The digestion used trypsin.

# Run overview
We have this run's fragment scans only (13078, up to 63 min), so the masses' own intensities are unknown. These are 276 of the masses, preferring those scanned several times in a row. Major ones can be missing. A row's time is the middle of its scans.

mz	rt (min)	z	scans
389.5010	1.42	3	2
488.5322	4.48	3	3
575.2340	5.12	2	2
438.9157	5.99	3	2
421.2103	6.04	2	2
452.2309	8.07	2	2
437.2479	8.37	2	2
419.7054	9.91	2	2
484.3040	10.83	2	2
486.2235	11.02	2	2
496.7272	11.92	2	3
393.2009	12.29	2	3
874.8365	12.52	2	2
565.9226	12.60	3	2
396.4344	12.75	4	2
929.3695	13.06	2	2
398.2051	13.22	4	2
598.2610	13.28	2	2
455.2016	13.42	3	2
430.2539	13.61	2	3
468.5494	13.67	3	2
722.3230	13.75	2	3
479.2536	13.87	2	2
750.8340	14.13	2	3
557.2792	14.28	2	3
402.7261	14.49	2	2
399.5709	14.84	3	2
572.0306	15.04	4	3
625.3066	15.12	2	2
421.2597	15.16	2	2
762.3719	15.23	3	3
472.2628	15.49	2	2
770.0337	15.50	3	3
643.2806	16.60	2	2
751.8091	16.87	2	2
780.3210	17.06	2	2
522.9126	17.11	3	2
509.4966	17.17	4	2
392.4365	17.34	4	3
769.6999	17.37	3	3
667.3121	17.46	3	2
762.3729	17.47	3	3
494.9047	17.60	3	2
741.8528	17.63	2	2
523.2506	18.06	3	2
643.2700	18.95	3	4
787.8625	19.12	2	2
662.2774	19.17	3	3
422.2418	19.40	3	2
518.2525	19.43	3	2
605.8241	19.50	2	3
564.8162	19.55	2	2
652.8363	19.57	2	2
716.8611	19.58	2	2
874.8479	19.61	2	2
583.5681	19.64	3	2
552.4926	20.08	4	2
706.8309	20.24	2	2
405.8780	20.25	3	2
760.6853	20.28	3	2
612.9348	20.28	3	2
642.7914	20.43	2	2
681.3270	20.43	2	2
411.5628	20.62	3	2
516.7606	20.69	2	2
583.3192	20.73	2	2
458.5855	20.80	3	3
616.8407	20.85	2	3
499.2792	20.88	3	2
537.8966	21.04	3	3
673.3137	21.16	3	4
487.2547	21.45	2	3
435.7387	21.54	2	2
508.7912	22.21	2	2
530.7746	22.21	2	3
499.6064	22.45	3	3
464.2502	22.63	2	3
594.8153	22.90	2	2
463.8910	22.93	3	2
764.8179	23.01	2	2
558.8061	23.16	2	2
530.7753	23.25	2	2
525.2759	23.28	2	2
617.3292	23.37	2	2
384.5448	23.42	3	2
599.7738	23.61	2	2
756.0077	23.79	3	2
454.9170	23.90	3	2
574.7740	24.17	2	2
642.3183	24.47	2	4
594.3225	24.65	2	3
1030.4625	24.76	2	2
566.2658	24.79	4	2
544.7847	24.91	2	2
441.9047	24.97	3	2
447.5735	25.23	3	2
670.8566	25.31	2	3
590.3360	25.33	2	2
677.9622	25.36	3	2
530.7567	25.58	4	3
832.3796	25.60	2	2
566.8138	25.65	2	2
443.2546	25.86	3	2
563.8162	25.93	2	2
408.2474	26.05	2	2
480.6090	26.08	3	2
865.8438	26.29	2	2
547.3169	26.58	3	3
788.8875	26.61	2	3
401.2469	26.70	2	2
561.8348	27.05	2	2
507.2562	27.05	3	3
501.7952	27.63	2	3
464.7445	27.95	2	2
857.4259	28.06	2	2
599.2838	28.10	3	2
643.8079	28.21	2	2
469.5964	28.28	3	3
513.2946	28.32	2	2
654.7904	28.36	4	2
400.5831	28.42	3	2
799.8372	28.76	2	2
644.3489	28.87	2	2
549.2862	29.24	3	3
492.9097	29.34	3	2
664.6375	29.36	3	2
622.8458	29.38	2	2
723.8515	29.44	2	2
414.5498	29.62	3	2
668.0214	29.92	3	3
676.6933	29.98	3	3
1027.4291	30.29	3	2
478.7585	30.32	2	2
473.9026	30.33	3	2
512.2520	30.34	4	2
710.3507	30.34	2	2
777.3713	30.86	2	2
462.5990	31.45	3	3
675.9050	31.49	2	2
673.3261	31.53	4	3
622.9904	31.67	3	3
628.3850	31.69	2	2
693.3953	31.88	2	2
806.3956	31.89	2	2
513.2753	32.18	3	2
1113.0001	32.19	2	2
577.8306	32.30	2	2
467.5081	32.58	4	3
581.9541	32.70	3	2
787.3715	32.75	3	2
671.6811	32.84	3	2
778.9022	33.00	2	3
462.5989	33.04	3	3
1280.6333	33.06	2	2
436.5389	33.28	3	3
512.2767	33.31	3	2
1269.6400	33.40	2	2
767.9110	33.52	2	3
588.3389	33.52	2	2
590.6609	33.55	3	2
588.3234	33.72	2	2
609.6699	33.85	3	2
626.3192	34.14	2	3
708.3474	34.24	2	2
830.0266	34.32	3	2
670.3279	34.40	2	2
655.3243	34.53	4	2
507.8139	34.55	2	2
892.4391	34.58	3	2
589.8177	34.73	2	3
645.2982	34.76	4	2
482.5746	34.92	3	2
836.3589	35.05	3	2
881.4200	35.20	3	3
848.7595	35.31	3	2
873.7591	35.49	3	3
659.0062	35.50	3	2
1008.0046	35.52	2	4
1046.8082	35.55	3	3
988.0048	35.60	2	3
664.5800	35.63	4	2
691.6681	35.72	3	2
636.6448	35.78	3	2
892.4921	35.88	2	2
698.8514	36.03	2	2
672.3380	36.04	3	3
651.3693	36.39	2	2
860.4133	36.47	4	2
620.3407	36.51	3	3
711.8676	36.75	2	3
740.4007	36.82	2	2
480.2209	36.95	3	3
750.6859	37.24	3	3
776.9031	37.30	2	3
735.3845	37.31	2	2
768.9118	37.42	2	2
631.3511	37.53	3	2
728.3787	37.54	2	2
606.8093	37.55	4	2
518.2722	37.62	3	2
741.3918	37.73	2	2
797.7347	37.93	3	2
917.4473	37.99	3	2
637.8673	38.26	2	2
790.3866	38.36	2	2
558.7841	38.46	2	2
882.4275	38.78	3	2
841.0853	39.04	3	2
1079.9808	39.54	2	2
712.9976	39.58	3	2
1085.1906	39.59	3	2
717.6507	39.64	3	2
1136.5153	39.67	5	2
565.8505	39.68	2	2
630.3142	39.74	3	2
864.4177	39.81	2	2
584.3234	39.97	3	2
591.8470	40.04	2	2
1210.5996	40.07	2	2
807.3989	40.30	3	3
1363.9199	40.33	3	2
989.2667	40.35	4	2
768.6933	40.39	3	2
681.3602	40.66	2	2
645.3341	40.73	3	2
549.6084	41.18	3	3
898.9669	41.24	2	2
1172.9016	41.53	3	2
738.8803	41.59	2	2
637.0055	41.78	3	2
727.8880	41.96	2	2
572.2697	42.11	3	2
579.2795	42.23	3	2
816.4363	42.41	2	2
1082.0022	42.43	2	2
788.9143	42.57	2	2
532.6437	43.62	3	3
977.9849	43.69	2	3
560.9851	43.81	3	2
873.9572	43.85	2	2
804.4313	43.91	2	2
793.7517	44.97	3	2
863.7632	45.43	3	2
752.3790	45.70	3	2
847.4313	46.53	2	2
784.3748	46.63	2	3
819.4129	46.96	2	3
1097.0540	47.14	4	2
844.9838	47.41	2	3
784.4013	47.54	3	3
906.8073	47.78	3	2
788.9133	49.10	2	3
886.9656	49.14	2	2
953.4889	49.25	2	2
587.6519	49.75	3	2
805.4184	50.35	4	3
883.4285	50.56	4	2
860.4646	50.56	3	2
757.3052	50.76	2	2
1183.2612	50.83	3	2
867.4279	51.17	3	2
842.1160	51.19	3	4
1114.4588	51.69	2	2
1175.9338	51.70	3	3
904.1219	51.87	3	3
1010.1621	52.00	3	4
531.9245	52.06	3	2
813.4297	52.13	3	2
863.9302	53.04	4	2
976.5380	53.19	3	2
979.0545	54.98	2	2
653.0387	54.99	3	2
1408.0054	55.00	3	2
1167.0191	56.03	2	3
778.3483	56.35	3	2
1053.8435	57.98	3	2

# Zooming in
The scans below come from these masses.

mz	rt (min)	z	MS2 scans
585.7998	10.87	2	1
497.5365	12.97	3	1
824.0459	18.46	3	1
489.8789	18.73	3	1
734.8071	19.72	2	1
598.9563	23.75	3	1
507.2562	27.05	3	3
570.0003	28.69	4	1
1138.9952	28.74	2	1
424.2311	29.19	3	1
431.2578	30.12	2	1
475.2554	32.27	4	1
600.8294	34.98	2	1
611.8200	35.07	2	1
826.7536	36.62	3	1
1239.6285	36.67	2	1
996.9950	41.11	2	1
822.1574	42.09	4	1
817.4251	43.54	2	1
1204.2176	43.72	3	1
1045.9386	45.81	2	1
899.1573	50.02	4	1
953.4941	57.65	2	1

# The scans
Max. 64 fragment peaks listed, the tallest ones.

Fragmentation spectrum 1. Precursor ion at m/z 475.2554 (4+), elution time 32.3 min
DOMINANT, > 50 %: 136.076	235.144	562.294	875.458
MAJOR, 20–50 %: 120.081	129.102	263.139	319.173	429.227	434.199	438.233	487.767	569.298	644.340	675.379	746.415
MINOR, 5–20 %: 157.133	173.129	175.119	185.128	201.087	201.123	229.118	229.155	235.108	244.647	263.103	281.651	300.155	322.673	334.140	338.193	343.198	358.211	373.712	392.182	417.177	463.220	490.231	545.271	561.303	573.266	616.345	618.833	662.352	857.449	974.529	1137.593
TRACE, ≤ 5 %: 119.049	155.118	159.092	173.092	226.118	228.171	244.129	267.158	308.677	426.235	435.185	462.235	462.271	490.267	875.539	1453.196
Likeliest peptide: VKDFATVYVEAIKDSGR, firm, 99%
What each peak is: 120.081 = imm F, 136.076 = imm Y, 157.133 = int AI-CO, 173.092 = int AT, 173.129 = int TV-CO, 175.119 = y1, 185.128 = int AI, 201.087 = int EA, 201.123 = int TV, 228.171 = b2, 229.118 = int VE, 235.108 = int DF-CO, 235.144 = int VY-CO, 244.129 = int KD, 263.103 = int DF, 263.139 = int VY, 281.651 = y5²⁺, 300.155 = int VEA, 319.173 = y3, 322.673 = b6-H2O²⁺, 334.140 = int DFA, 338.193 = y6²⁺, 343.198 = b3, 373.712 = y7²⁺, 392.182 = int YVE, 417.177 = y4-NH3, 429.227 = y8-H2O²⁺, 434.199 = y4, 435.185 = int DFAT, 438.233 = y8²⁺, 462.235 = int KDFA, 462.271 = a4, 463.220 = int YVEA, 487.767 = y9²⁺, 490.267 = b4, 545.271 = y5-NH3, 561.303 = b5, 562.294 = y5, 569.298 = y10²⁺, 618.833 = y11²⁺, 644.340 = b6-H2O, 662.352 = b6, 675.379 = y6, 746.415 = y7, 857.449 = y8-H2O, 875.458 = y8, 974.529 = y9, 1137.593 = y10

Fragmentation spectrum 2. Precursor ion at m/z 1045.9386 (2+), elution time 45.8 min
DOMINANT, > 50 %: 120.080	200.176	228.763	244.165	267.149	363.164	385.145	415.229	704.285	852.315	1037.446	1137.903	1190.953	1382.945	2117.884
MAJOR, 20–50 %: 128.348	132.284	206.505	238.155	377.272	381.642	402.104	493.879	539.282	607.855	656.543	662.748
Likeliest peptide: unidentified

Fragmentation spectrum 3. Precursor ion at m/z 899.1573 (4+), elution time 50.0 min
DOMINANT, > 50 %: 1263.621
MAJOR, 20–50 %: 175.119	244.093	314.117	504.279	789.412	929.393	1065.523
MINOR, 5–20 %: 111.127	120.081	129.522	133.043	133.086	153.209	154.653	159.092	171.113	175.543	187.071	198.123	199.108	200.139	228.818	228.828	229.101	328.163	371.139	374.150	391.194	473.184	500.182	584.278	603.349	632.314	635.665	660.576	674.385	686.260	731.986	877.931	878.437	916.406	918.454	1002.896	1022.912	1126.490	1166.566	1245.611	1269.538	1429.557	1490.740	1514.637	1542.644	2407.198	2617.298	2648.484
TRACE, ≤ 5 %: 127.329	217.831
Likeliest peptide: C[Pyro-carbamidomethyl]LGGEWSRPQDC[Carbamidomethyl]ISTNC[Carbamidomethyl]VNLPTFEDAVLTDR, fair, 70%; else another sequence or form, speculative, 30%
What each peak is: 120.081 = imm F, 133.043 = imm C(cam), 159.092 = imm W, 171.113 = int LG, 175.119 = y1, 187.071 = int GE, 199.108 = int PT, 229.101 = a2, 244.093 = int QD, 314.117 = b3, 371.139 = b4, 374.150 = int NC[Carbamidomethyl]V, 391.194 = y3, 500.182 = b5, 504.279 = y4, 603.349 = y5, 632.314 = y11²⁺, 674.385 = y6, 686.260 = b6, 789.412 = y7, 918.454 = y8, 929.393 = b8, 1002.896 = b17²⁺, 1065.523 = y9, 1166.566 = y10, 1245.611 = y11-H2O, 1263.621 = y11, 1269.538 = b11, 1429.557 = b12, 1490.740 = y13, 1542.644 = b13

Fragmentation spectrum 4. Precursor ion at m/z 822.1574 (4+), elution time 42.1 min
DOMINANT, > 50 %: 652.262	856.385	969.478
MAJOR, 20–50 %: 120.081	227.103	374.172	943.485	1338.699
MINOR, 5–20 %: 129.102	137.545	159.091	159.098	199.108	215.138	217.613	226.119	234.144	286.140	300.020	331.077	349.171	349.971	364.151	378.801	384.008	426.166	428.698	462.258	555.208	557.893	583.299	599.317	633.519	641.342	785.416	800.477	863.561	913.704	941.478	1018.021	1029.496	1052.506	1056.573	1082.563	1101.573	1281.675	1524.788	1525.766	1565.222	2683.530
Likeliest peptide: RGNSPASEGLLTFDASSAWGPQISASVHLDSK, good, 90%
What each peak is: 120.081 = imm F, 129.102 = y1-H2O, 159.091 = imm W, 215.138 = int LT, 226.119 = int PQ, 234.144 = y2, 349.171 = y3, 364.151 = int TFD, 428.698 = b9²⁺, 462.258 = y4, 583.299 = b6, 599.317 = y5, 641.342 = y12²⁺, 785.416 = y7, 856.385 = b9, 941.478 = a10, 943.485 = y9, 969.478 = b10, 1056.573 = y10, 1082.563 = b11, 1281.675 = y12, 1338.699 = y13, 1524.788 = y14

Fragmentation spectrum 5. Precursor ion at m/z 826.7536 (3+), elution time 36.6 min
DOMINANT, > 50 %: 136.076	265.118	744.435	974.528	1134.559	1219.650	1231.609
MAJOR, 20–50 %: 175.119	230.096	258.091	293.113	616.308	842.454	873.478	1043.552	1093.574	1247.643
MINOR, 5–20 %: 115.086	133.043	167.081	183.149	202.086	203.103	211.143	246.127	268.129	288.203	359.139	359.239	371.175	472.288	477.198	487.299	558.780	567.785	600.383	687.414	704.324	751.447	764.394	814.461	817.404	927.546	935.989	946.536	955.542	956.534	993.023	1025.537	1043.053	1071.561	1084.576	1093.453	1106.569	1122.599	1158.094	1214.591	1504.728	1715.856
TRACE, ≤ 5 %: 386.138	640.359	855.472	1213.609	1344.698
Likeliest peptide: YETTIRPIC[Carbamidomethyl]LPC[Carbamidomethyl]TEGSIQALR, firm, 99%
What each peak is: 133.043 = imm C(cam), 136.076 = imm Y, 175.119 = y1, 183.149 = int PI-CO, 203.103 = int TT, 211.143 = int PI, 230.096 = int PC[Carbamidomethyl]-CO, 258.091 = int PC[Carbamidomethyl], 265.118 = a2, 288.203 = y2, 293.113 = b2, 359.139 = int PC[Carbamidomethyl]T, 359.239 = y3, 371.175 = int PIC[Carbamidomethyl], 472.288 = int TTIR, 477.198 = b4-H2O, 487.299 = y4, 558.780 = b9-H2O²⁺, 567.785 = b9²⁺, 600.383 = y5, 616.308 = y11²⁺, 687.414 = y6, 744.435 = y7, 764.394 = b6, 855.472 = y8-H2O, 873.478 = y8, 935.989 = y16²⁺, 946.536 = a8, 974.528 = b8, 1043.053 = y18²⁺, 1084.576 = y19-H2O²⁺, 1093.574 = y19²⁺, 1106.569 = a9, 1134.559 = b9, 1158.094 = y20²⁺, 1213.609 = y11-H2O, 1214.591 = y11-NH3, 1219.650 = a10, 1231.609 = y11, 1247.643 = b10, 1344.698 = b11, 1504.728 = b12

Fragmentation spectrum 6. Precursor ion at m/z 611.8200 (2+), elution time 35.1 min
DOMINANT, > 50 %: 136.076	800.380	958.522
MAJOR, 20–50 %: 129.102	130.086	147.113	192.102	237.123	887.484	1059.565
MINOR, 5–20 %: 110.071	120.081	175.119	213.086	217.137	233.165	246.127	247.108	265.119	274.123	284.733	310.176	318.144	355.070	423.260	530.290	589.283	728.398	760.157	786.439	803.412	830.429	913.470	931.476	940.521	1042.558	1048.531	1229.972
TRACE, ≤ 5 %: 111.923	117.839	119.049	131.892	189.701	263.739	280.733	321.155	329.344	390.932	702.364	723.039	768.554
Likeliest peptide: YTATLLDIYK and a sodium ion in place of a proton (+21.982 Da), position not fixed by the fragments, good, 90%
What each peak is: 129.102 = y1-H2O, 130.086 = y1-NH3, 136.076 = imm Y, 147.113 = y1, 237.123 = a2, 247.108 = b2-H2O, 265.119 = b2, 310.176 = y2, 318.144 = b3-H2O, 423.260 = y3, 530.290 = y9²⁺, 786.439 = y6, 800.380 = b7, 887.484 = y7, 913.470 = b8, 940.521 = y8-H2O, 958.522 = y8, 1059.565 = y9

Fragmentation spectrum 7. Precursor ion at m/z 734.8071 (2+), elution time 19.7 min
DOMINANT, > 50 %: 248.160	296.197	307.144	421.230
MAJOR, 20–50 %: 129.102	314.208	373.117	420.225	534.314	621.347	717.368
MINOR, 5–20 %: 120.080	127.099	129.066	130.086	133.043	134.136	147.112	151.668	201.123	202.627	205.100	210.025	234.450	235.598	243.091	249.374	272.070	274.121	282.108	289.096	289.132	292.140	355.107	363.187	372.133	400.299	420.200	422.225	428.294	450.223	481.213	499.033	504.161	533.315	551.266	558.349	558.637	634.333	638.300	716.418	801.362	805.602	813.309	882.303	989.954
Likeliest peptide: QC[Carbamidomethyl]TMFYSTSN[Deamidated]TK, firm, 99%
What each peak is: 120.080 = imm F, 129.102 = y1-H2O, 130.086 = y1-NH3, 133.043 = imm C(cam), 147.112 = y1, 248.160 = y2, 272.070 = b2-NH3, 289.096 = b2, 363.187 = y3, 372.133 = b3-H2O, 373.117 = b3-NH3, 450.223 = y4, 504.161 = b4-NH3, 551.266 = y5, 638.300 = y6, 801.362 = y7, 813.309 = b6-H2O

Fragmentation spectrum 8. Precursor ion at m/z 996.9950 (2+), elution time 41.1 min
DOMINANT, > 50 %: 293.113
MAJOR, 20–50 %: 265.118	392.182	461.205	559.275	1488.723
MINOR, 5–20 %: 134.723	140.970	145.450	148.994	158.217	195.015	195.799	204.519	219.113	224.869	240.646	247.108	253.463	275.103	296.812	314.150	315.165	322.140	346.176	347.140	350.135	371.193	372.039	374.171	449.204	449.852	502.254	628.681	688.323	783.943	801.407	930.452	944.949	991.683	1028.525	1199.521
Likeliest peptide: EYVLPSFEVQLEPEE[Carbamidomethyl]K, speculative, 35%; else another sequence or form, fair, 65%
What each peak is: 265.118 = a2, 275.103 = b2-H2O, 293.113 = b2, 315.165 = y2-H2O, 371.193 = int QLE, 374.171 = b3-H2O, 392.182 = b3, 461.205 = int PSFE, 559.275 = y4, 688.323 = y5, 801.407 = y6, 1028.525 = y8, 1488.723 = y12

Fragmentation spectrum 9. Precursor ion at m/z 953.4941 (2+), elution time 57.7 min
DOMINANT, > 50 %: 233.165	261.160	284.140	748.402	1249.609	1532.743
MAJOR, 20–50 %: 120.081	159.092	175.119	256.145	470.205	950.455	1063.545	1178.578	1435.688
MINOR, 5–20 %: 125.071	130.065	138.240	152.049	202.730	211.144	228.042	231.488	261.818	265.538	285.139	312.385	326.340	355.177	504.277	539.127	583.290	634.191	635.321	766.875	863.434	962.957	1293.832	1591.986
Likeliest peptide: IFLPWADLSDLMVTER, firm, 99%
What each peak is: 120.081 = imm F, 159.092 = imm W, 175.119 = y1, 211.144 = int LP, 233.165 = a2, 256.145 = int PW-CO, 261.160 = b2, 284.140 = int PW, 355.177 = int PWA, 470.205 = int PWAD, 504.277 = y4, 583.290 = int PWADL, 635.321 = y5, 748.402 = y6, 766.875 = y13²⁺, 863.434 = y7, 950.455 = y8, 1063.545 = y9, 1178.578 = y10, 1249.609 = y11, 1435.688 = y12, 1532.743 = y13

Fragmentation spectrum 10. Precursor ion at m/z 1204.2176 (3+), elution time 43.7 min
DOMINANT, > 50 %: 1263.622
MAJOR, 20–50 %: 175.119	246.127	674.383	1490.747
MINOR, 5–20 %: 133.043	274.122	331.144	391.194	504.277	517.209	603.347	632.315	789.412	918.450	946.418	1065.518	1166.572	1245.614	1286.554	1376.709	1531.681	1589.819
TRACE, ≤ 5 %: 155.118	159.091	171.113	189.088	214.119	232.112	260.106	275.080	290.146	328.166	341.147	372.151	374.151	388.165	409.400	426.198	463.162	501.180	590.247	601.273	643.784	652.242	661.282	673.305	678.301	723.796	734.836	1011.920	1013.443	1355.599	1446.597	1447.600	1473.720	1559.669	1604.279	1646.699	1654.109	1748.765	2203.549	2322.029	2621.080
Likeliest peptide: C[Carbamidomethyl]LGGEWSRPQDC[Carbamidomethyl]ISTNC[Carbamidomethyl]VNLPTFEDAVLTDR, firm, 99%
What each peak is: 133.043 = a1, 159.091 = imm W, 171.113 = int LG, 175.119 = y1, 189.088 = int ST, 214.119 = int VN, 232.112 = int C[Carbamidomethyl]V-CO, 246.127 = a2, 260.106 = int C[Carbamidomethyl]V, 274.122 = b2, 275.080 = int NC[Carbamidomethyl], 290.146 = y2, 331.144 = b3, 341.147 = int PQD, 374.151 = int NC[Carbamidomethyl]V, 388.165 = b4, 391.194 = y3, 463.162 = int STNC[Carbamidomethyl], 501.180 = int PQDC[Carbamidomethyl], 504.277 = y4, 517.209 = b5, 590.247 = int PTFED, 603.347 = y5, 632.315 = y11²⁺, 643.784 = b11²⁺, 661.282 = int PTFEDA, 674.383 = y6, 723.796 = b12²⁺, 789.412 = y7, 918.450 = y8, 946.418 = b8, 1065.518 = y9, 1166.572 = y10, 1245.614 = y11-H2O, 1263.622 = y11, 1286.554 = b11, 1376.709 = y12, 1446.597 = b12, 1447.600 = b12 13C, 1473.720 = y13-NH3, 1490.747 = y13, 1531.681 = a13, 1559.669 = b13, 1589.819 = y14, 1646.699 = b14

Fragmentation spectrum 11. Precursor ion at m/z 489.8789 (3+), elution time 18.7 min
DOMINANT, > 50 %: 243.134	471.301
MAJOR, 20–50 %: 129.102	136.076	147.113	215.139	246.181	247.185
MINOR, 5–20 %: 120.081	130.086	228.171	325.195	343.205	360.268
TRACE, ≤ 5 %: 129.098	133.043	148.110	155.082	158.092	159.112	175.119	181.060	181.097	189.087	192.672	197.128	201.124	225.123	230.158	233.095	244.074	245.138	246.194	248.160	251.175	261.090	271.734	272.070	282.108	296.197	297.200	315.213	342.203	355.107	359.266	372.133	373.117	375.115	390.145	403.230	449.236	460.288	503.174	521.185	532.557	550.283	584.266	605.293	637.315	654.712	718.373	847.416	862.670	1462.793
Relative to scan 7, this peptide measures about 0.98 Da lighter. Shared peaks include that scan's y1 and y2. Moved by the same mass: scan 7's y4 to 449.236, y5 to 550.283, y6 to 637.315.
Likeliest peptide: QC[Carbamidomethyl]TMFYSTSNTK, firm, 99%
What each peak is: 120.081 = imm F, 129.102 = y1-H2O, 130.086 = y1-NH3, 133.043 = imm C(cam), 136.076 = imm Y, 147.113 = y1, 225.123 = y4²⁺, 248.160 = y2, 272.070 = b2-NH3, 372.133 = b3-H2O, 373.117 = b3-NH3, 390.145 = b3, 449.236 = y4, 503.174 = b4-H2O, 521.185 = b4, 550.283 = y5, 637.315 = y6
Probably mixed in: MELSDEVR (2+, m/z 489.73): 175.119 = y1, 261.090 = b2, 403.230 = y3, 605.293 = y5, 718.373 = y6, 847.416 = y7

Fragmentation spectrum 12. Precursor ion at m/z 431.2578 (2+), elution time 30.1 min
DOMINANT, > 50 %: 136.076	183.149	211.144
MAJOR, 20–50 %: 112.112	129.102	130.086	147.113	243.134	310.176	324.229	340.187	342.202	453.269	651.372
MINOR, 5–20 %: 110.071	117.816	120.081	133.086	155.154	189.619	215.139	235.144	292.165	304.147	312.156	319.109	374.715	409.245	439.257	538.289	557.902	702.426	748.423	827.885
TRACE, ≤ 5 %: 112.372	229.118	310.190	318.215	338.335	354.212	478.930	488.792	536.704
Likeliest peptide: unassigned

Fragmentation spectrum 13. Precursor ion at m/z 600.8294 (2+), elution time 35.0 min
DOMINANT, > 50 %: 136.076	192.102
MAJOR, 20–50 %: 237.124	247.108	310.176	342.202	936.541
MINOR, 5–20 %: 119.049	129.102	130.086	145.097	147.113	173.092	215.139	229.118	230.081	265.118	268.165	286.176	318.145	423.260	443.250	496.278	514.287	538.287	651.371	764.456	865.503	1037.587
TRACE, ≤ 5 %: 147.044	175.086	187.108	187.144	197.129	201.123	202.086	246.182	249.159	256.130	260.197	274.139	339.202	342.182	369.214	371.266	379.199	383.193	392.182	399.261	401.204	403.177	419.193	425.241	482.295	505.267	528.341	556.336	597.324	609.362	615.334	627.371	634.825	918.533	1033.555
Relative to scan 6, this peptide measures about 21.98 Da lighter. The peaks in common include scan 6's b2, y1, y2 and y3. Shifted by that mass: scan 6's y6 to 764.456, y7 to 865.503, y8 to 936.541, y9 to 1037.587.
Likeliest peptide: YTATLLDIYK, firm, 99%
What each peak is: 129.102 = y1-H2O, 130.086 = y1-NH3, 136.076 = imm Y, 145.097 = int TA-CO, 147.113 = y1, 173.092 = int TA, 187.144 = int TL-CO, 197.129 = int TL-H2O, 201.123 = int LD-CO, 215.139 = int TL, 229.118 = int LD, 237.124 = a2, 247.108 = b2-H2O, 256.130 = int TAT-H2O, 265.118 = b2, 268.165 = int ATL-H2O, 274.139 = int TAT, 286.176 = int ATL, 310.176 = y2, 318.145 = b3-H2O, 342.202 = int LLD, 392.182 = int DIY, 399.261 = int ATLL, 419.193 = b4-H2O, 423.260 = y3, 443.250 = int TLLD, 505.267 = int LDIY, 538.287 = y4, 651.371 = y5, 764.456 = y6, 865.503 = y7, 918.533 = y8-H2O, 936.541 = y8, 1037.587 = y9

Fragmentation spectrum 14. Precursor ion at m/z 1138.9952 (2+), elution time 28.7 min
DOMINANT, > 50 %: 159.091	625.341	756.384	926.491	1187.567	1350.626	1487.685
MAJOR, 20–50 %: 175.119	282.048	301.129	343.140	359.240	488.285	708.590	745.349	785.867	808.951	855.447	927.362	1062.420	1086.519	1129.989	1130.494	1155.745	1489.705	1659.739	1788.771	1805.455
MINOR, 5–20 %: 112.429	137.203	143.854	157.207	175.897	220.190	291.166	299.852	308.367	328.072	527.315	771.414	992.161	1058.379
Likeliest peptide: SSWQEGDHYTC[Carbamidomethyl]AVMHEALR, firm, 99%
What each peak is: 159.091 = imm W, 175.119 = y1, 301.129 = int HY, 343.140 = b3-H2O, 359.240 = y3, 488.285 = y4, 625.341 = y5, 756.384 = y6, 855.447 = y7, 926.491 = y8, 927.362 = b8, 1086.519 = y9, 1129.989 = precursor-H2O²⁺, 1130.494 = precursor-NH3²⁺, 1187.567 = y10, 1350.626 = y11, 1487.685 = y12, 1659.739 = y14, 1788.771 = y15

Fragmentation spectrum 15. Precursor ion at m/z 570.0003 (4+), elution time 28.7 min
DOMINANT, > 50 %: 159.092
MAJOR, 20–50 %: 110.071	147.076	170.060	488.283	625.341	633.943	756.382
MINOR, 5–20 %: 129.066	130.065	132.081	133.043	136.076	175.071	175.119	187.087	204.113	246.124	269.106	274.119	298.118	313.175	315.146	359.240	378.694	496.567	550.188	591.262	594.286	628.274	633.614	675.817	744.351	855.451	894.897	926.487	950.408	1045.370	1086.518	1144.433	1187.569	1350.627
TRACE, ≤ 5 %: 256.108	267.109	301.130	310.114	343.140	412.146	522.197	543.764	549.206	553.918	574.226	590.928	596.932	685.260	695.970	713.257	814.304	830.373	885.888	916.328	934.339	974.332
The same neutral mass as scan 14, at another charge and at about the same time. Shared peaks include that scan's y4, y5, y6, y7, y8, y9, y10 and y11.
Likeliest peptide: SSWQEGDHYTC[Carbamidomethyl]AVMHEALR, firm, 99%
What each peak is: 110.071 = imm H, 133.043 = imm C(cam), 136.076 = imm Y, 147.076 = a2, 159.092 = imm W, 175.071 = b2, 175.119 = y1, 246.124 = int SW-CO, 256.108 = int SW-H2O, 267.109 = int HE, 269.106 = int MH, 274.119 = int SW, 301.130 = int HY, 310.114 = int GDH, 313.175 = y5²⁺, 315.146 = int WQ, 343.140 = b3-H2O, 359.240 = y3, 378.694 = y6²⁺, 488.283 = y4, 496.567 = y12³⁺, 543.764 = y9²⁺, 553.918 = y14³⁺, 594.286 = y10²⁺, 596.932 = y15³⁺, 625.341 = y5, 675.817 = y11²⁺, 744.351 = y12²⁺, 756.382 = y6, 830.373 = y14²⁺, 855.451 = y7, 885.888 = y15-H2O²⁺, 894.897 = y15²⁺, 926.487 = y8, 950.408 = y16-NH3²⁺, 1086.518 = y9, 1187.569 = y10, 1350.627 = y11

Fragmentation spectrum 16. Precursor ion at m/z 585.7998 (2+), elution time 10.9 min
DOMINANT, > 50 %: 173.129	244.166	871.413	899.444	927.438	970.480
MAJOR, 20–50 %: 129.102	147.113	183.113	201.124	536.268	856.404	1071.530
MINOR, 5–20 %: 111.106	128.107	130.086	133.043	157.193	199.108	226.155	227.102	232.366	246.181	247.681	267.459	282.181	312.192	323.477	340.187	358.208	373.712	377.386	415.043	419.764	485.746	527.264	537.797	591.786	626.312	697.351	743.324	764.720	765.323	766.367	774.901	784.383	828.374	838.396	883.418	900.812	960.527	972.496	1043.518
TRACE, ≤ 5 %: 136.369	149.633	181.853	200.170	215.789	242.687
Likeliest peptide: VTSSEKSVSPK plus a sodium ion in place of a proton (+21.982 Da), site not determined, tentative, 40%; else another sequence or form, tentative, 60%
What each peak is: 129.102 = y1-H2O, 130.086 = y1-NH3, 147.113 = y1, 173.129 = a2, 183.113 = b2-H2O, 201.124 = b2, 226.155 = y2-H2O, 244.166 = y2, 485.746 = y9²⁺, 527.264 = y10-H2O²⁺, 536.268 = y10²⁺, 899.444 = a9, 927.438 = b9, 970.480 = y9, 1071.530 = y10

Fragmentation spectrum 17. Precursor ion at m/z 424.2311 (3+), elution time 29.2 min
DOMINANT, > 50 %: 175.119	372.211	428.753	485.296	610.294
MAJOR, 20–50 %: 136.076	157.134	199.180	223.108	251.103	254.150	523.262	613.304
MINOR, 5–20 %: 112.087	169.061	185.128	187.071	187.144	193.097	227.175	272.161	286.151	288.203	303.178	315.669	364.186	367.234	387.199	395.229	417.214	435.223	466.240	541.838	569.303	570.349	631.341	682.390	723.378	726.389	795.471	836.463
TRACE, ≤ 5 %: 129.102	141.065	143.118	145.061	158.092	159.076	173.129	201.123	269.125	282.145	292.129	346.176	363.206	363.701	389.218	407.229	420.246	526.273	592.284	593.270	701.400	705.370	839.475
Likeliest peptide: AISYLISGYQR, firm, 99%
What each peak is: 112.087 = imm R-NH3, 136.076 = imm Y, 157.134 = a2, 158.092 = y1-NH3, 175.119 = y1, 185.128 = b2, 254.150 = b3-H2O, 272.161 = b3, 286.151 = y2-NH3, 303.178 = y2, 346.176 = int ISY-H2O, 364.186 = int ISY, 407.229 = a4, 417.214 = b4-H2O, 435.223 = b4, 466.240 = y3, 523.262 = y4, 592.284 = y5-H2O, 593.270 = y5-NH3, 610.294 = y5, 705.370 = y6-H2O, 723.378 = y6, 836.463 = y7

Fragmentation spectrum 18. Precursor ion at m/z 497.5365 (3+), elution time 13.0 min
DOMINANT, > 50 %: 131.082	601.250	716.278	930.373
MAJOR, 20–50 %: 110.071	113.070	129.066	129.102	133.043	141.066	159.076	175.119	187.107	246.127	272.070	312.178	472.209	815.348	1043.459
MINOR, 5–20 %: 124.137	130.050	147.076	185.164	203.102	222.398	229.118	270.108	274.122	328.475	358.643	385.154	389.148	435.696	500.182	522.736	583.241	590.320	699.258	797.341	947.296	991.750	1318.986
Likeliest peptide: GTEC[Carbamidomethyl]LDVDEC[Carbamidomethyl]HR, firm, 99%
What each peak is: 110.071 = imm H, 131.082 = a2, 133.043 = imm C(cam), 141.066 = b2-H2O, 159.076 = b2, 175.119 = y1, 229.118 = int LD, 246.127 = int C[Carbamidomethyl]L-CO, 270.108 = b3-H2O, 274.122 = int C[Carbamidomethyl]L, 312.178 = y2, 358.643 = y5²⁺, 389.148 = int C[Carbamidomethyl]LD, 472.209 = y3, 583.241 = y4-H2O, 601.250 = y4, 699.258 = y5-NH3, 716.278 = y5, 797.341 = y6-H2O, 815.348 = y6, 930.373 = y7, 1043.459 = y8

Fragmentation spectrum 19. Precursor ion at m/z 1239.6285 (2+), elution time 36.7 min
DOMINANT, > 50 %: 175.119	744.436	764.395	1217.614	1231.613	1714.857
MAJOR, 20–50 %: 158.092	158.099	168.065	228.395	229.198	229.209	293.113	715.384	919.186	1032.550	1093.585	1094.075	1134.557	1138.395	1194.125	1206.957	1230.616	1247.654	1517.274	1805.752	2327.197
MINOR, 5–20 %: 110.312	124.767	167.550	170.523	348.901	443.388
The same neutral mass as scan 5, at another charge and at about the same time. Shared peaks include scan 5's b2, b6, b9, b10, y1, y7, y11 and y19²⁺.
Likeliest peptide: YETTIRPIC[Carbamidomethyl]LPC[Carbamidomethyl]TEGSIQALR, good, 90%
What each peak is: 158.092 = y1-NH3, 175.119 = y1, 293.113 = b2, 744.436 = y7, 764.395 = b6, 1093.585 = y19²⁺, 1134.557 = b9, 1230.616 = precursor-H2O²⁺, 1231.613 = y11, 1247.654 = b10, 1714.857 = y15

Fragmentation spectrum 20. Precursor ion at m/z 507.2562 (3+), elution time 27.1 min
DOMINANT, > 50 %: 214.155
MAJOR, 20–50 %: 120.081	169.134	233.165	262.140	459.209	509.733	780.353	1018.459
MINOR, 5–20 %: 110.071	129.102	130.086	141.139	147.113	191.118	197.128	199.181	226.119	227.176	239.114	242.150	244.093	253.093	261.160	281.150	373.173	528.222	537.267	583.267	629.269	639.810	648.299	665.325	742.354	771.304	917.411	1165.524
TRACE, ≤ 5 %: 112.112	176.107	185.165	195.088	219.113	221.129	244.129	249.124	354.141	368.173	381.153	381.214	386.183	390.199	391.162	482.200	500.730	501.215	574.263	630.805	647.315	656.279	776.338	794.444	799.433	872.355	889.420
Likeliest peptide: AGILTFC[Carbamidomethyl]VGASQ[Ammonia-loss]ANK, speculative, 20%; else AGILTFC[Carbamidomethyl]VGASQAN[Ammonia-loss]K, speculative, 20%; else another sequence or form, tentative, 60%
What each peak is (top candidate): 120.081 = imm F, 129.102 = y1-H2O, 130.086 = y1-NH3, 147.113 = y1, 214.155 = a3, 242.150 = b3, 244.129 = y2-NH3, 459.209 = y9²⁺, 574.263 = y11-H2O²⁺, 583.267 = y11²⁺, 630.805 = y12-H2O²⁺, 639.810 = y12²⁺, 917.411 = y9, 1165.524 = y11

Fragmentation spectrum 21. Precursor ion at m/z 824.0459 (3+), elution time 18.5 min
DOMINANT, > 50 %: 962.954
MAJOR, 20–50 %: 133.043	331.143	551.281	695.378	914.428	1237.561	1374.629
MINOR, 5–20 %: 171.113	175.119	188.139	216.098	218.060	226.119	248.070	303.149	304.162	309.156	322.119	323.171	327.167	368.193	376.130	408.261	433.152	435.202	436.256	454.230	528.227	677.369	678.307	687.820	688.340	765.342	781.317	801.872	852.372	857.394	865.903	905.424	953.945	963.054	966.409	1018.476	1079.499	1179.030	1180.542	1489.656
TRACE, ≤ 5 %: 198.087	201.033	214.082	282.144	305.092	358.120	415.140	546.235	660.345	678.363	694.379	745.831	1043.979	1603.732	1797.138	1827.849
Likeliest peptide: IGC[Carbamidomethyl]SQPPQIDHGTINSSSSAEER, firm, 99%
What each peak is: 133.043 = imm C(cam), 171.113 = b2, 175.119 = y1, 198.087 = int SQ-H2O, 216.098 = int SQ, 218.060 = int GC[Carbamidomethyl], 226.119 = int QP, 248.070 = int C[Carbamidomethyl]S, 303.149 = a3, 304.162 = y2, 305.092 = int GC[Carbamidomethyl]S, 323.171 = int QPP, 331.143 = b3, 358.120 = int C[Carbamidomethyl]SQ-H2O, 376.130 = int C[Carbamidomethyl]SQ, 433.152 = int GC[Carbamidomethyl]SQ, 436.256 = int PPQI, 454.230 = int PQID, 528.227 = b5-H2O, 546.235 = b5, 551.281 = int PPQID, 678.307 = y6, 687.820 = y13²⁺, 688.340 = int PPQIDH, 765.342 = y7, 801.872 = y15²⁺, 852.372 = y8, 857.394 = y16-NH3²⁺, 865.903 = y16²⁺, 905.424 = y17-H2O²⁺, 914.428 = y17²⁺, 953.945 = y18-H2O²⁺, 962.954 = y18²⁺, 966.409 = y9, 1018.476 = y19-NH3²⁺, 1079.499 = y10, 1179.030 = y22²⁺, 1180.542 = y11, 1237.561 = y12, 1374.629 = y13, 1489.656 = y14, 1827.849 = y17

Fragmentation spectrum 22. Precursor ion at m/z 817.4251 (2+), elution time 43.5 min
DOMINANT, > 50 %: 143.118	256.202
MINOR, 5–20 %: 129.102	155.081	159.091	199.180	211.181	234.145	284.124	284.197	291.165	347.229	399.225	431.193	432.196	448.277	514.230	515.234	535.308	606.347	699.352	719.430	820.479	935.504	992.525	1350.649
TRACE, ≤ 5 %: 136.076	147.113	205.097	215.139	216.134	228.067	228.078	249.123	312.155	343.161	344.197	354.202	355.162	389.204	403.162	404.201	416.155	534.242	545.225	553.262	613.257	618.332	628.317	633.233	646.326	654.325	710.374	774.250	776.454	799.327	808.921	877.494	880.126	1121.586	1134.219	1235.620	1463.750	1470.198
Likeliest peptide: [Carbamidomethyl]-LLDNWDTLASTLSK, good, 85%; else another sequence or form, speculative, 15%
What each peak is: 129.102 = y1-H2O, 143.118 = a1, 147.113 = y1, 159.091 = imm W, 215.139 = int TL, 216.134 = y2-H2O, 234.145 = y2, 256.202 = a2, 284.197 = b2, 343.161 = int LDN, 347.229 = y3, 389.204 = int STLS, 399.225 = b3, 403.162 = int WDT, 416.155 = int DNW, 448.277 = y4, 535.308 = y5, 606.347 = y6, 699.352 = b5, 719.430 = y7, 820.479 = y8, 935.504 = y9, 1121.586 = y10, 1235.620 = y11, 1350.649 = y12, 1463.750 = y13

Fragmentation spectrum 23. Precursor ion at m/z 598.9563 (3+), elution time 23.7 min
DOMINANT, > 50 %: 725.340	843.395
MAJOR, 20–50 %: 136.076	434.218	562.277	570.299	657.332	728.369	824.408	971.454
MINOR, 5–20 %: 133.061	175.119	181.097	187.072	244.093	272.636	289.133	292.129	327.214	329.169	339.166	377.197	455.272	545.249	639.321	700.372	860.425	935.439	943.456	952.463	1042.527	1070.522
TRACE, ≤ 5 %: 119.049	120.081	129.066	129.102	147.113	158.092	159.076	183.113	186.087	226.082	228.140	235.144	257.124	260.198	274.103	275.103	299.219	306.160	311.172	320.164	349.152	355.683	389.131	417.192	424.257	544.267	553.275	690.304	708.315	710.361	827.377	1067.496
Likeliest peptide: RGLQDSADQVYQGAMR, firm, 99%
What each peak is: 129.066 = int GA, 136.076 = imm Y, 158.092 = y1-NH3, 159.076 = int SA, 175.119 = y1, 186.087 = int QG, 187.072 = int AD, 228.140 = b4²⁺, 244.093 = int QD, 257.124 = int QGA, 274.103 = int DSA, 289.133 = y2-NH3, 292.129 = int YQ, 299.219 = a3, 306.160 = y2, 320.164 = b6-H2O²⁺, 327.214 = b3, 329.169 = b6²⁺, 349.152 = int YQG, 355.683 = b7-H2O²⁺, 377.197 = y3, 389.131 = int DSAD, 417.192 = y4-NH3, 434.218 = y4, 455.272 = b4, 545.249 = y5-NH3, 553.275 = b5-NH3, 562.277 = y5, 570.299 = b5, 639.321 = b6-H2O, 657.332 = b6, 700.372 = a7, 708.315 = y6-NH3, 710.361 = b7-H2O, 725.340 = y6, 728.369 = b7, 824.408 = y7, 843.395 = b8, 935.439 = y8-NH3, 943.456 = a9, 952.463 = y8, 971.454 = b9, 1042.527 = a10, 1067.496 = y9, 1070.522 = b10

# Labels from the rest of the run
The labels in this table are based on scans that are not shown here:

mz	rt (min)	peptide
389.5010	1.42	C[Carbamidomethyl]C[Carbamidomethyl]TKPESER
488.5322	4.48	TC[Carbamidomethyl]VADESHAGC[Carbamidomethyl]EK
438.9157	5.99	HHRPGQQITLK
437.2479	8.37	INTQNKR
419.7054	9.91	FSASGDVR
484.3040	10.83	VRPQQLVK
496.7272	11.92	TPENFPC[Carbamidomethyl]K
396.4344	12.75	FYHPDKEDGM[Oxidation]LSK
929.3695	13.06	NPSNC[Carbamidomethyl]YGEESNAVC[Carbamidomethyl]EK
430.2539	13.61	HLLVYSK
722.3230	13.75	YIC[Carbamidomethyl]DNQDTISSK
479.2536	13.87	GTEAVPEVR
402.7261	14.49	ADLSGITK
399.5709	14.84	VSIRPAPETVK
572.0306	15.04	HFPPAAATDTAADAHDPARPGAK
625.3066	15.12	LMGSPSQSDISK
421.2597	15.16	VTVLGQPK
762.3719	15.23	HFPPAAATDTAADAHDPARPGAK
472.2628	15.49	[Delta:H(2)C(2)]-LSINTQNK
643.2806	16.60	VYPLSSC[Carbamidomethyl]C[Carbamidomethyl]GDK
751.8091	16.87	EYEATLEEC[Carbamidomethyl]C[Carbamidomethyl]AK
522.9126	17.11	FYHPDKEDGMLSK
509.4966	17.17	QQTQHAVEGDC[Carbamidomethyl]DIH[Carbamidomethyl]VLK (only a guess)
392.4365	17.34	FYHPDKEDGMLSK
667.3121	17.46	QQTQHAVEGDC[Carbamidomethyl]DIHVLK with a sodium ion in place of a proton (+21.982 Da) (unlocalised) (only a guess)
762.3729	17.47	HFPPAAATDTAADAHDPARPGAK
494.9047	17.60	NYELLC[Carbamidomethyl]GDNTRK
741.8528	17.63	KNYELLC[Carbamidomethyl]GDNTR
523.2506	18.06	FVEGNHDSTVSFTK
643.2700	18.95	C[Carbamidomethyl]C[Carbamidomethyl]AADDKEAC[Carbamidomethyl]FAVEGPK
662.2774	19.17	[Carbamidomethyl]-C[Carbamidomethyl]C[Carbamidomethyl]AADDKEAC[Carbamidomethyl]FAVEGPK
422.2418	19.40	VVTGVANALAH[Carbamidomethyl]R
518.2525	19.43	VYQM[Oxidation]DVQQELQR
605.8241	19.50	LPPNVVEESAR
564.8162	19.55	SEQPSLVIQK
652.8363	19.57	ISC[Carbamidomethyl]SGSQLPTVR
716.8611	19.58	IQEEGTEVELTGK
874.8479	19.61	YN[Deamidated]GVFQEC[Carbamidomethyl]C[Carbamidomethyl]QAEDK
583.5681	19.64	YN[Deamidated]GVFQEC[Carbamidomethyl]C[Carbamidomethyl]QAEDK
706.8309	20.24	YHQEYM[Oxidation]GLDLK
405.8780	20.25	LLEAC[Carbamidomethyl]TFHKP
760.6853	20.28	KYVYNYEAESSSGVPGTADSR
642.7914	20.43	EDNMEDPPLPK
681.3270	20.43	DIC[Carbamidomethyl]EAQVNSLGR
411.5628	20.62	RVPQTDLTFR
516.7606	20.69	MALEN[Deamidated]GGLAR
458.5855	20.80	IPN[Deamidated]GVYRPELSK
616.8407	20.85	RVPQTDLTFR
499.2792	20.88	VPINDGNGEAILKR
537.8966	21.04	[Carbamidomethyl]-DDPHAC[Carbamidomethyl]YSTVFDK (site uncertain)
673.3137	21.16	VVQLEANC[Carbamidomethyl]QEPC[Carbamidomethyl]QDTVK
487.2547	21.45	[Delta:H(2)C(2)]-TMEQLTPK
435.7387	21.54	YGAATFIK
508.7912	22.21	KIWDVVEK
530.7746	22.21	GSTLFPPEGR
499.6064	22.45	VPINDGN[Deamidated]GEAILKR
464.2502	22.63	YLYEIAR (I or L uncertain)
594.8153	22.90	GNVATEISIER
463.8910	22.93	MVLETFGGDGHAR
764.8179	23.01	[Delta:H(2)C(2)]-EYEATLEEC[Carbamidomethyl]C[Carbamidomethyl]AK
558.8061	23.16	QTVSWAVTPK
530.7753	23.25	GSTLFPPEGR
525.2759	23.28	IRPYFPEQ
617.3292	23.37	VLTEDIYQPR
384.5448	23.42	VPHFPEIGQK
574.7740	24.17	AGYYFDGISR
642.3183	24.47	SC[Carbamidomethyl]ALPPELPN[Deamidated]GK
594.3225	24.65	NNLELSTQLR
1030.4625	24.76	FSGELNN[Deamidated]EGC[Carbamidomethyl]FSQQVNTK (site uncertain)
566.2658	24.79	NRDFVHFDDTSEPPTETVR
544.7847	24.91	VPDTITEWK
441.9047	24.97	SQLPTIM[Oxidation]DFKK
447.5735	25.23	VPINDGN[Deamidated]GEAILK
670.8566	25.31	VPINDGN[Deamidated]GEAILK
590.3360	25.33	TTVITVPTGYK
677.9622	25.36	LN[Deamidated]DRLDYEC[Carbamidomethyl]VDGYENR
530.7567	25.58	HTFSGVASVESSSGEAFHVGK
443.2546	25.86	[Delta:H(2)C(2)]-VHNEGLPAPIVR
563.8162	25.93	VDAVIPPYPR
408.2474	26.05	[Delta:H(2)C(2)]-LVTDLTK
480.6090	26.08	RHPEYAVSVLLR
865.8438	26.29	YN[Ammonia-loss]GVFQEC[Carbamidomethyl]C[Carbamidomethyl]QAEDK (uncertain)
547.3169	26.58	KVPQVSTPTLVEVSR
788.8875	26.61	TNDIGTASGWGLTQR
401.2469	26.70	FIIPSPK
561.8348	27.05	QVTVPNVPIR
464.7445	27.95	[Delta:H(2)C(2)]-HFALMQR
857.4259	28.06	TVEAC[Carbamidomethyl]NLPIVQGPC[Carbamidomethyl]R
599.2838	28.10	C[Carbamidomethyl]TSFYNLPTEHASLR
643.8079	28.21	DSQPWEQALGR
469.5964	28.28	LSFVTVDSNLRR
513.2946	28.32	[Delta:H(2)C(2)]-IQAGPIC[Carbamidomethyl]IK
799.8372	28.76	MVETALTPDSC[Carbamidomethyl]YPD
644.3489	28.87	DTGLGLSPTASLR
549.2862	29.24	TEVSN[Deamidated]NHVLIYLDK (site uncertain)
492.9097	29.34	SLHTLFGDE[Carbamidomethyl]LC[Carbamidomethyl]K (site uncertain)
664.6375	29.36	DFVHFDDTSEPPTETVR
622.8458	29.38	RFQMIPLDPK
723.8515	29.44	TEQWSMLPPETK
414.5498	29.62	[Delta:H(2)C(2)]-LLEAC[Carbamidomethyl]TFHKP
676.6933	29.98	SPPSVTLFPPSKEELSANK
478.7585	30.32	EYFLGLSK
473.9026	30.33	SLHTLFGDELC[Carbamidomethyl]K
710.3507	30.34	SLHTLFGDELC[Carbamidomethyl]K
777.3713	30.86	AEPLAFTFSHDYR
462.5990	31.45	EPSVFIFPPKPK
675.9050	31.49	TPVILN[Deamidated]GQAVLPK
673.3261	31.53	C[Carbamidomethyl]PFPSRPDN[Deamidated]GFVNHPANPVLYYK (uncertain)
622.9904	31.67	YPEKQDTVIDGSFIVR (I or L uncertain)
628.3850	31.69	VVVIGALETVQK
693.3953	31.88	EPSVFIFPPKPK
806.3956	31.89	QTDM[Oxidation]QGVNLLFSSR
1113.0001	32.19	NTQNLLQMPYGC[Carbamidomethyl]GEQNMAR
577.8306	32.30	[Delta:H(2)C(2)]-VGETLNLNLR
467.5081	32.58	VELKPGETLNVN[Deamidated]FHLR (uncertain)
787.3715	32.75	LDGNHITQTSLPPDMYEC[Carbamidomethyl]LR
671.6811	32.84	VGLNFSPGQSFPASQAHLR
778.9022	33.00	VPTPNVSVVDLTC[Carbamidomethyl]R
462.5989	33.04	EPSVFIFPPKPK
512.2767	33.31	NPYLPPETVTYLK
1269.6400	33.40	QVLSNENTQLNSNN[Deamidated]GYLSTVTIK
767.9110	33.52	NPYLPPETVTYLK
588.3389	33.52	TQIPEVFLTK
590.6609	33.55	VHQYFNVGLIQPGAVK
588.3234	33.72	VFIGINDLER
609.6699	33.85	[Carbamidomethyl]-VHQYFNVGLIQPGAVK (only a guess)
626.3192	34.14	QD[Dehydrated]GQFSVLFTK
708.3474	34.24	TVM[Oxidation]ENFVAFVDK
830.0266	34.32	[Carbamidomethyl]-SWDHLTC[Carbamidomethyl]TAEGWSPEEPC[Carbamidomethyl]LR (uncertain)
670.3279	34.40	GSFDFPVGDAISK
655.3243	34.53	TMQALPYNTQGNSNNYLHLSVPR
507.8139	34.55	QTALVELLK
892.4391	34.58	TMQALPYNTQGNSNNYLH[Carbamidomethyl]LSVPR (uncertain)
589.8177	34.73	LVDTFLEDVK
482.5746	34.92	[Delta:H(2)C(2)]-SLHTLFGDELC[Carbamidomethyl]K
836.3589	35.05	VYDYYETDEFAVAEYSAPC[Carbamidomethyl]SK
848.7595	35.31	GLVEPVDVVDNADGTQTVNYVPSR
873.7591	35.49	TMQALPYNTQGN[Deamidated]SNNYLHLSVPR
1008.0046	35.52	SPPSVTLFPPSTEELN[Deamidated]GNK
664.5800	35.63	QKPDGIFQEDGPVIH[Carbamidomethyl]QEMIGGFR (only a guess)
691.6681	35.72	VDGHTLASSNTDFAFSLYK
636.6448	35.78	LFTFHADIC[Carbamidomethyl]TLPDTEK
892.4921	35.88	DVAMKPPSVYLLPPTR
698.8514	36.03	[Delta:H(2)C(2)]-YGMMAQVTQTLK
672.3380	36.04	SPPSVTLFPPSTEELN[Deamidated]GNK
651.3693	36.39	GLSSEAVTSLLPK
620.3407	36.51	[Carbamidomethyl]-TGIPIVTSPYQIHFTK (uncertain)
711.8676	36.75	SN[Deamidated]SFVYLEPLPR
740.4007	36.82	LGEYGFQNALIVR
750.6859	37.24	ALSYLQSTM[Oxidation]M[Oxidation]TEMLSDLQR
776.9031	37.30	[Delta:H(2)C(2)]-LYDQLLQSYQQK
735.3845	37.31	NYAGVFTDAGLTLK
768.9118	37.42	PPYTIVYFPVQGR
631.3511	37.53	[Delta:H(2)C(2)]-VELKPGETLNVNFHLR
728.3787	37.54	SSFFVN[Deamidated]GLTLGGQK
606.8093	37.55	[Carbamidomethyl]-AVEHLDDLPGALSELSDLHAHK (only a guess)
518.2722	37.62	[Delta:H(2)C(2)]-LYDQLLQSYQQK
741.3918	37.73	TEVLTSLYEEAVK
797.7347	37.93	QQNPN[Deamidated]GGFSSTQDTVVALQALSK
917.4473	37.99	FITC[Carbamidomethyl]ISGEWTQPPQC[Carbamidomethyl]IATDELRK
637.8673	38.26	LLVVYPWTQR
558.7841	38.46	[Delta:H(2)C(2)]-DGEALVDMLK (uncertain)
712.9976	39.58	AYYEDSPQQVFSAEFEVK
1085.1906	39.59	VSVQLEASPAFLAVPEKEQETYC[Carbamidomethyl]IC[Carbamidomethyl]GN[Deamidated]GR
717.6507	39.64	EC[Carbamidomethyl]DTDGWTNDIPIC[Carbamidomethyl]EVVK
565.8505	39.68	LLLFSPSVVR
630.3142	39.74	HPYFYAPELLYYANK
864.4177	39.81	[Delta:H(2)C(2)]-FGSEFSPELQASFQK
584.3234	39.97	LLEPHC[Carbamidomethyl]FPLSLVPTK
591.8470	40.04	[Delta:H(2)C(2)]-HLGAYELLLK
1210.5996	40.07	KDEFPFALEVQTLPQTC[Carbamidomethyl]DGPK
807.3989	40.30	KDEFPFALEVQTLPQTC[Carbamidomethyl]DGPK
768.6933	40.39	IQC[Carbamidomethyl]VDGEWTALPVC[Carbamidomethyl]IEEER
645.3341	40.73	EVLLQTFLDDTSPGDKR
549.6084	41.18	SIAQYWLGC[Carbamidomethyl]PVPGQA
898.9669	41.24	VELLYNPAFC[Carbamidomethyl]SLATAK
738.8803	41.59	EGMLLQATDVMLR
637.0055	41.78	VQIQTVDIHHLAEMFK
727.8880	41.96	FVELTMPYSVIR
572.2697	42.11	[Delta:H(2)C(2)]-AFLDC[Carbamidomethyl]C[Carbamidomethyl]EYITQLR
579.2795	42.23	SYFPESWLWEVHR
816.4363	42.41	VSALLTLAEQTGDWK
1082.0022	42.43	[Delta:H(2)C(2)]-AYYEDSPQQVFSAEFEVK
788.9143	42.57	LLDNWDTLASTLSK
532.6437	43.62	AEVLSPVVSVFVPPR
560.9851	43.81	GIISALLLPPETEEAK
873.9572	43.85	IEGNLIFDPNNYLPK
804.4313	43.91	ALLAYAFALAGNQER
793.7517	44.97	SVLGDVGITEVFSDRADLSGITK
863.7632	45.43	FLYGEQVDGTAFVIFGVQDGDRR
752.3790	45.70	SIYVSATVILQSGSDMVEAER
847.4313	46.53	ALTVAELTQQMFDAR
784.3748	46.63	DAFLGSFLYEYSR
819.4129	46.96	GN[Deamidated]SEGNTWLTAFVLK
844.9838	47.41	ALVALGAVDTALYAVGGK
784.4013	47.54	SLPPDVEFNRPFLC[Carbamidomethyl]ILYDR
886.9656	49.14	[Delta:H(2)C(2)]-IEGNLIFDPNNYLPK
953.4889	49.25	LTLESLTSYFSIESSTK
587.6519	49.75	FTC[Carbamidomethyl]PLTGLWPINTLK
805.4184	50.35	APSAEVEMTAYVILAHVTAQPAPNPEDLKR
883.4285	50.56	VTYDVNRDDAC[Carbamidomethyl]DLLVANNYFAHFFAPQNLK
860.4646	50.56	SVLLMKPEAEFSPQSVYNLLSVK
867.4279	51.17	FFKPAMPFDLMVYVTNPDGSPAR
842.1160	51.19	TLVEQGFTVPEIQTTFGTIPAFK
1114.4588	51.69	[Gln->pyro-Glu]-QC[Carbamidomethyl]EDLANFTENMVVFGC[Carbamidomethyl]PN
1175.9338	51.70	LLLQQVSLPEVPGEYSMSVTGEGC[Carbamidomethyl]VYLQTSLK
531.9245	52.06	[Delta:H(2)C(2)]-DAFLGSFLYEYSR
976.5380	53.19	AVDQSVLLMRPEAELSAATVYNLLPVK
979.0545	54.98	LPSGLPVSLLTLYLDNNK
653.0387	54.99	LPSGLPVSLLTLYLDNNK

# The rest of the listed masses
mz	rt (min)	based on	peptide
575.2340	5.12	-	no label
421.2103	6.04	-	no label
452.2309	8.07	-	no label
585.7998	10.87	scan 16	VTSSEKSVSPK with a sodium ion in place of a proton (+21.982 Da) (unlocalised) (only a guess)
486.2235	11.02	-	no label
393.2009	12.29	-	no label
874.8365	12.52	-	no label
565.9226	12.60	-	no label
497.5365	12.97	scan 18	GTEC[Carbamidomethyl]LDVDEC[Carbamidomethyl]HR
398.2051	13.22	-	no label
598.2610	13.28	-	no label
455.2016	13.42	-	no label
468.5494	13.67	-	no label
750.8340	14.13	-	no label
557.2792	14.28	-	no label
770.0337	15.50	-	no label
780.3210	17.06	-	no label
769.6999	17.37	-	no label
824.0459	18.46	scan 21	IGC[Carbamidomethyl]SQPPQIDHGTINSSSSAEER
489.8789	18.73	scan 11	QC[Carbamidomethyl]TMFYSTSNTK
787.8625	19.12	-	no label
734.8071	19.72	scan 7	QC[Carbamidomethyl]TMFYSTSN[Deamidated]TK
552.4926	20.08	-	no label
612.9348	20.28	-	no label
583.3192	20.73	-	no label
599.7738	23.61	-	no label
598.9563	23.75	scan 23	RGLQDSADQVYQGAMR
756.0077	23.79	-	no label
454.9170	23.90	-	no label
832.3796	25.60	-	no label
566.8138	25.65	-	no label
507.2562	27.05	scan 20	AGILTFC[Carbamidomethyl]VGASQ[Ammonia-loss]ANK (only a guess)
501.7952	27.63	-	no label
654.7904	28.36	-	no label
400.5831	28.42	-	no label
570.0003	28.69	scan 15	SSWQEGDHYTC[Carbamidomethyl]AVMHEALR
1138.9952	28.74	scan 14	SSWQEGDHYTC[Carbamidomethyl]AVMHEALR
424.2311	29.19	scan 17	AISYLISGYQR
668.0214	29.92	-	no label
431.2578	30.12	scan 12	no label
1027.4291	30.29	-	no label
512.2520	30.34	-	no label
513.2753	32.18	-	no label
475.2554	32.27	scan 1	VKDFATVYVEAIKDSGR
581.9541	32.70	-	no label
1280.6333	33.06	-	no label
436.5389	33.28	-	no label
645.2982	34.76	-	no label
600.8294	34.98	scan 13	YTATLLDIYK
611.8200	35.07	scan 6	YTATLLDIYK, carrying a sodium ion in place of a proton (+21.982 Da) at an undetermined site
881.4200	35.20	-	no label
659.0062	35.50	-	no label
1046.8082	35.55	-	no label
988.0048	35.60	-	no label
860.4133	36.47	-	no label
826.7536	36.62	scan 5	YETTIRPIC[Carbamidomethyl]LPC[Carbamidomethyl]TEGSIQALR
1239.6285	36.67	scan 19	YETTIRPIC[Carbamidomethyl]LPC[Carbamidomethyl]TEGSIQALR
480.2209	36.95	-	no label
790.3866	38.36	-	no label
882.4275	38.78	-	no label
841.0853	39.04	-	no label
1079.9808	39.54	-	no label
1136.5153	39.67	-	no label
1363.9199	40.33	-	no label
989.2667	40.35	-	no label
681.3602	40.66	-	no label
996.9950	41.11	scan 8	EYVLPSFEVQLEPEE[Carbamidomethyl]K (only a guess)
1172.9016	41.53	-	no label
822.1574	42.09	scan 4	RGNSPASEGLLTFDASSAWGPQISASVHLDSK
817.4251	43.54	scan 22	[Carbamidomethyl]-LLDNWDTLASTLSK
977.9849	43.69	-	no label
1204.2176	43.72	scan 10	C[Carbamidomethyl]LGGEWSRPQDC[Carbamidomethyl]ISTNC[Carbamidomethyl]VNLPTFEDAVLTDR
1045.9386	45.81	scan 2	no label
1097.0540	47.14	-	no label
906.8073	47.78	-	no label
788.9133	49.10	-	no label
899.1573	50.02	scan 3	C[Pyro-carbamidomethyl]LGGEWSRPQDC[Carbamidomethyl]ISTNC[Carbamidomethyl]VNLPTFEDAVLTDR (uncertain)
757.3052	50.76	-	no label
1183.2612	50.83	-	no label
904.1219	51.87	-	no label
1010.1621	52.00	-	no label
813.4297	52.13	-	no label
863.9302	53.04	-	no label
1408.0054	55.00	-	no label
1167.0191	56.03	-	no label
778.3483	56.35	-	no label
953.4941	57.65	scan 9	IFLPWADLSDLMVTER
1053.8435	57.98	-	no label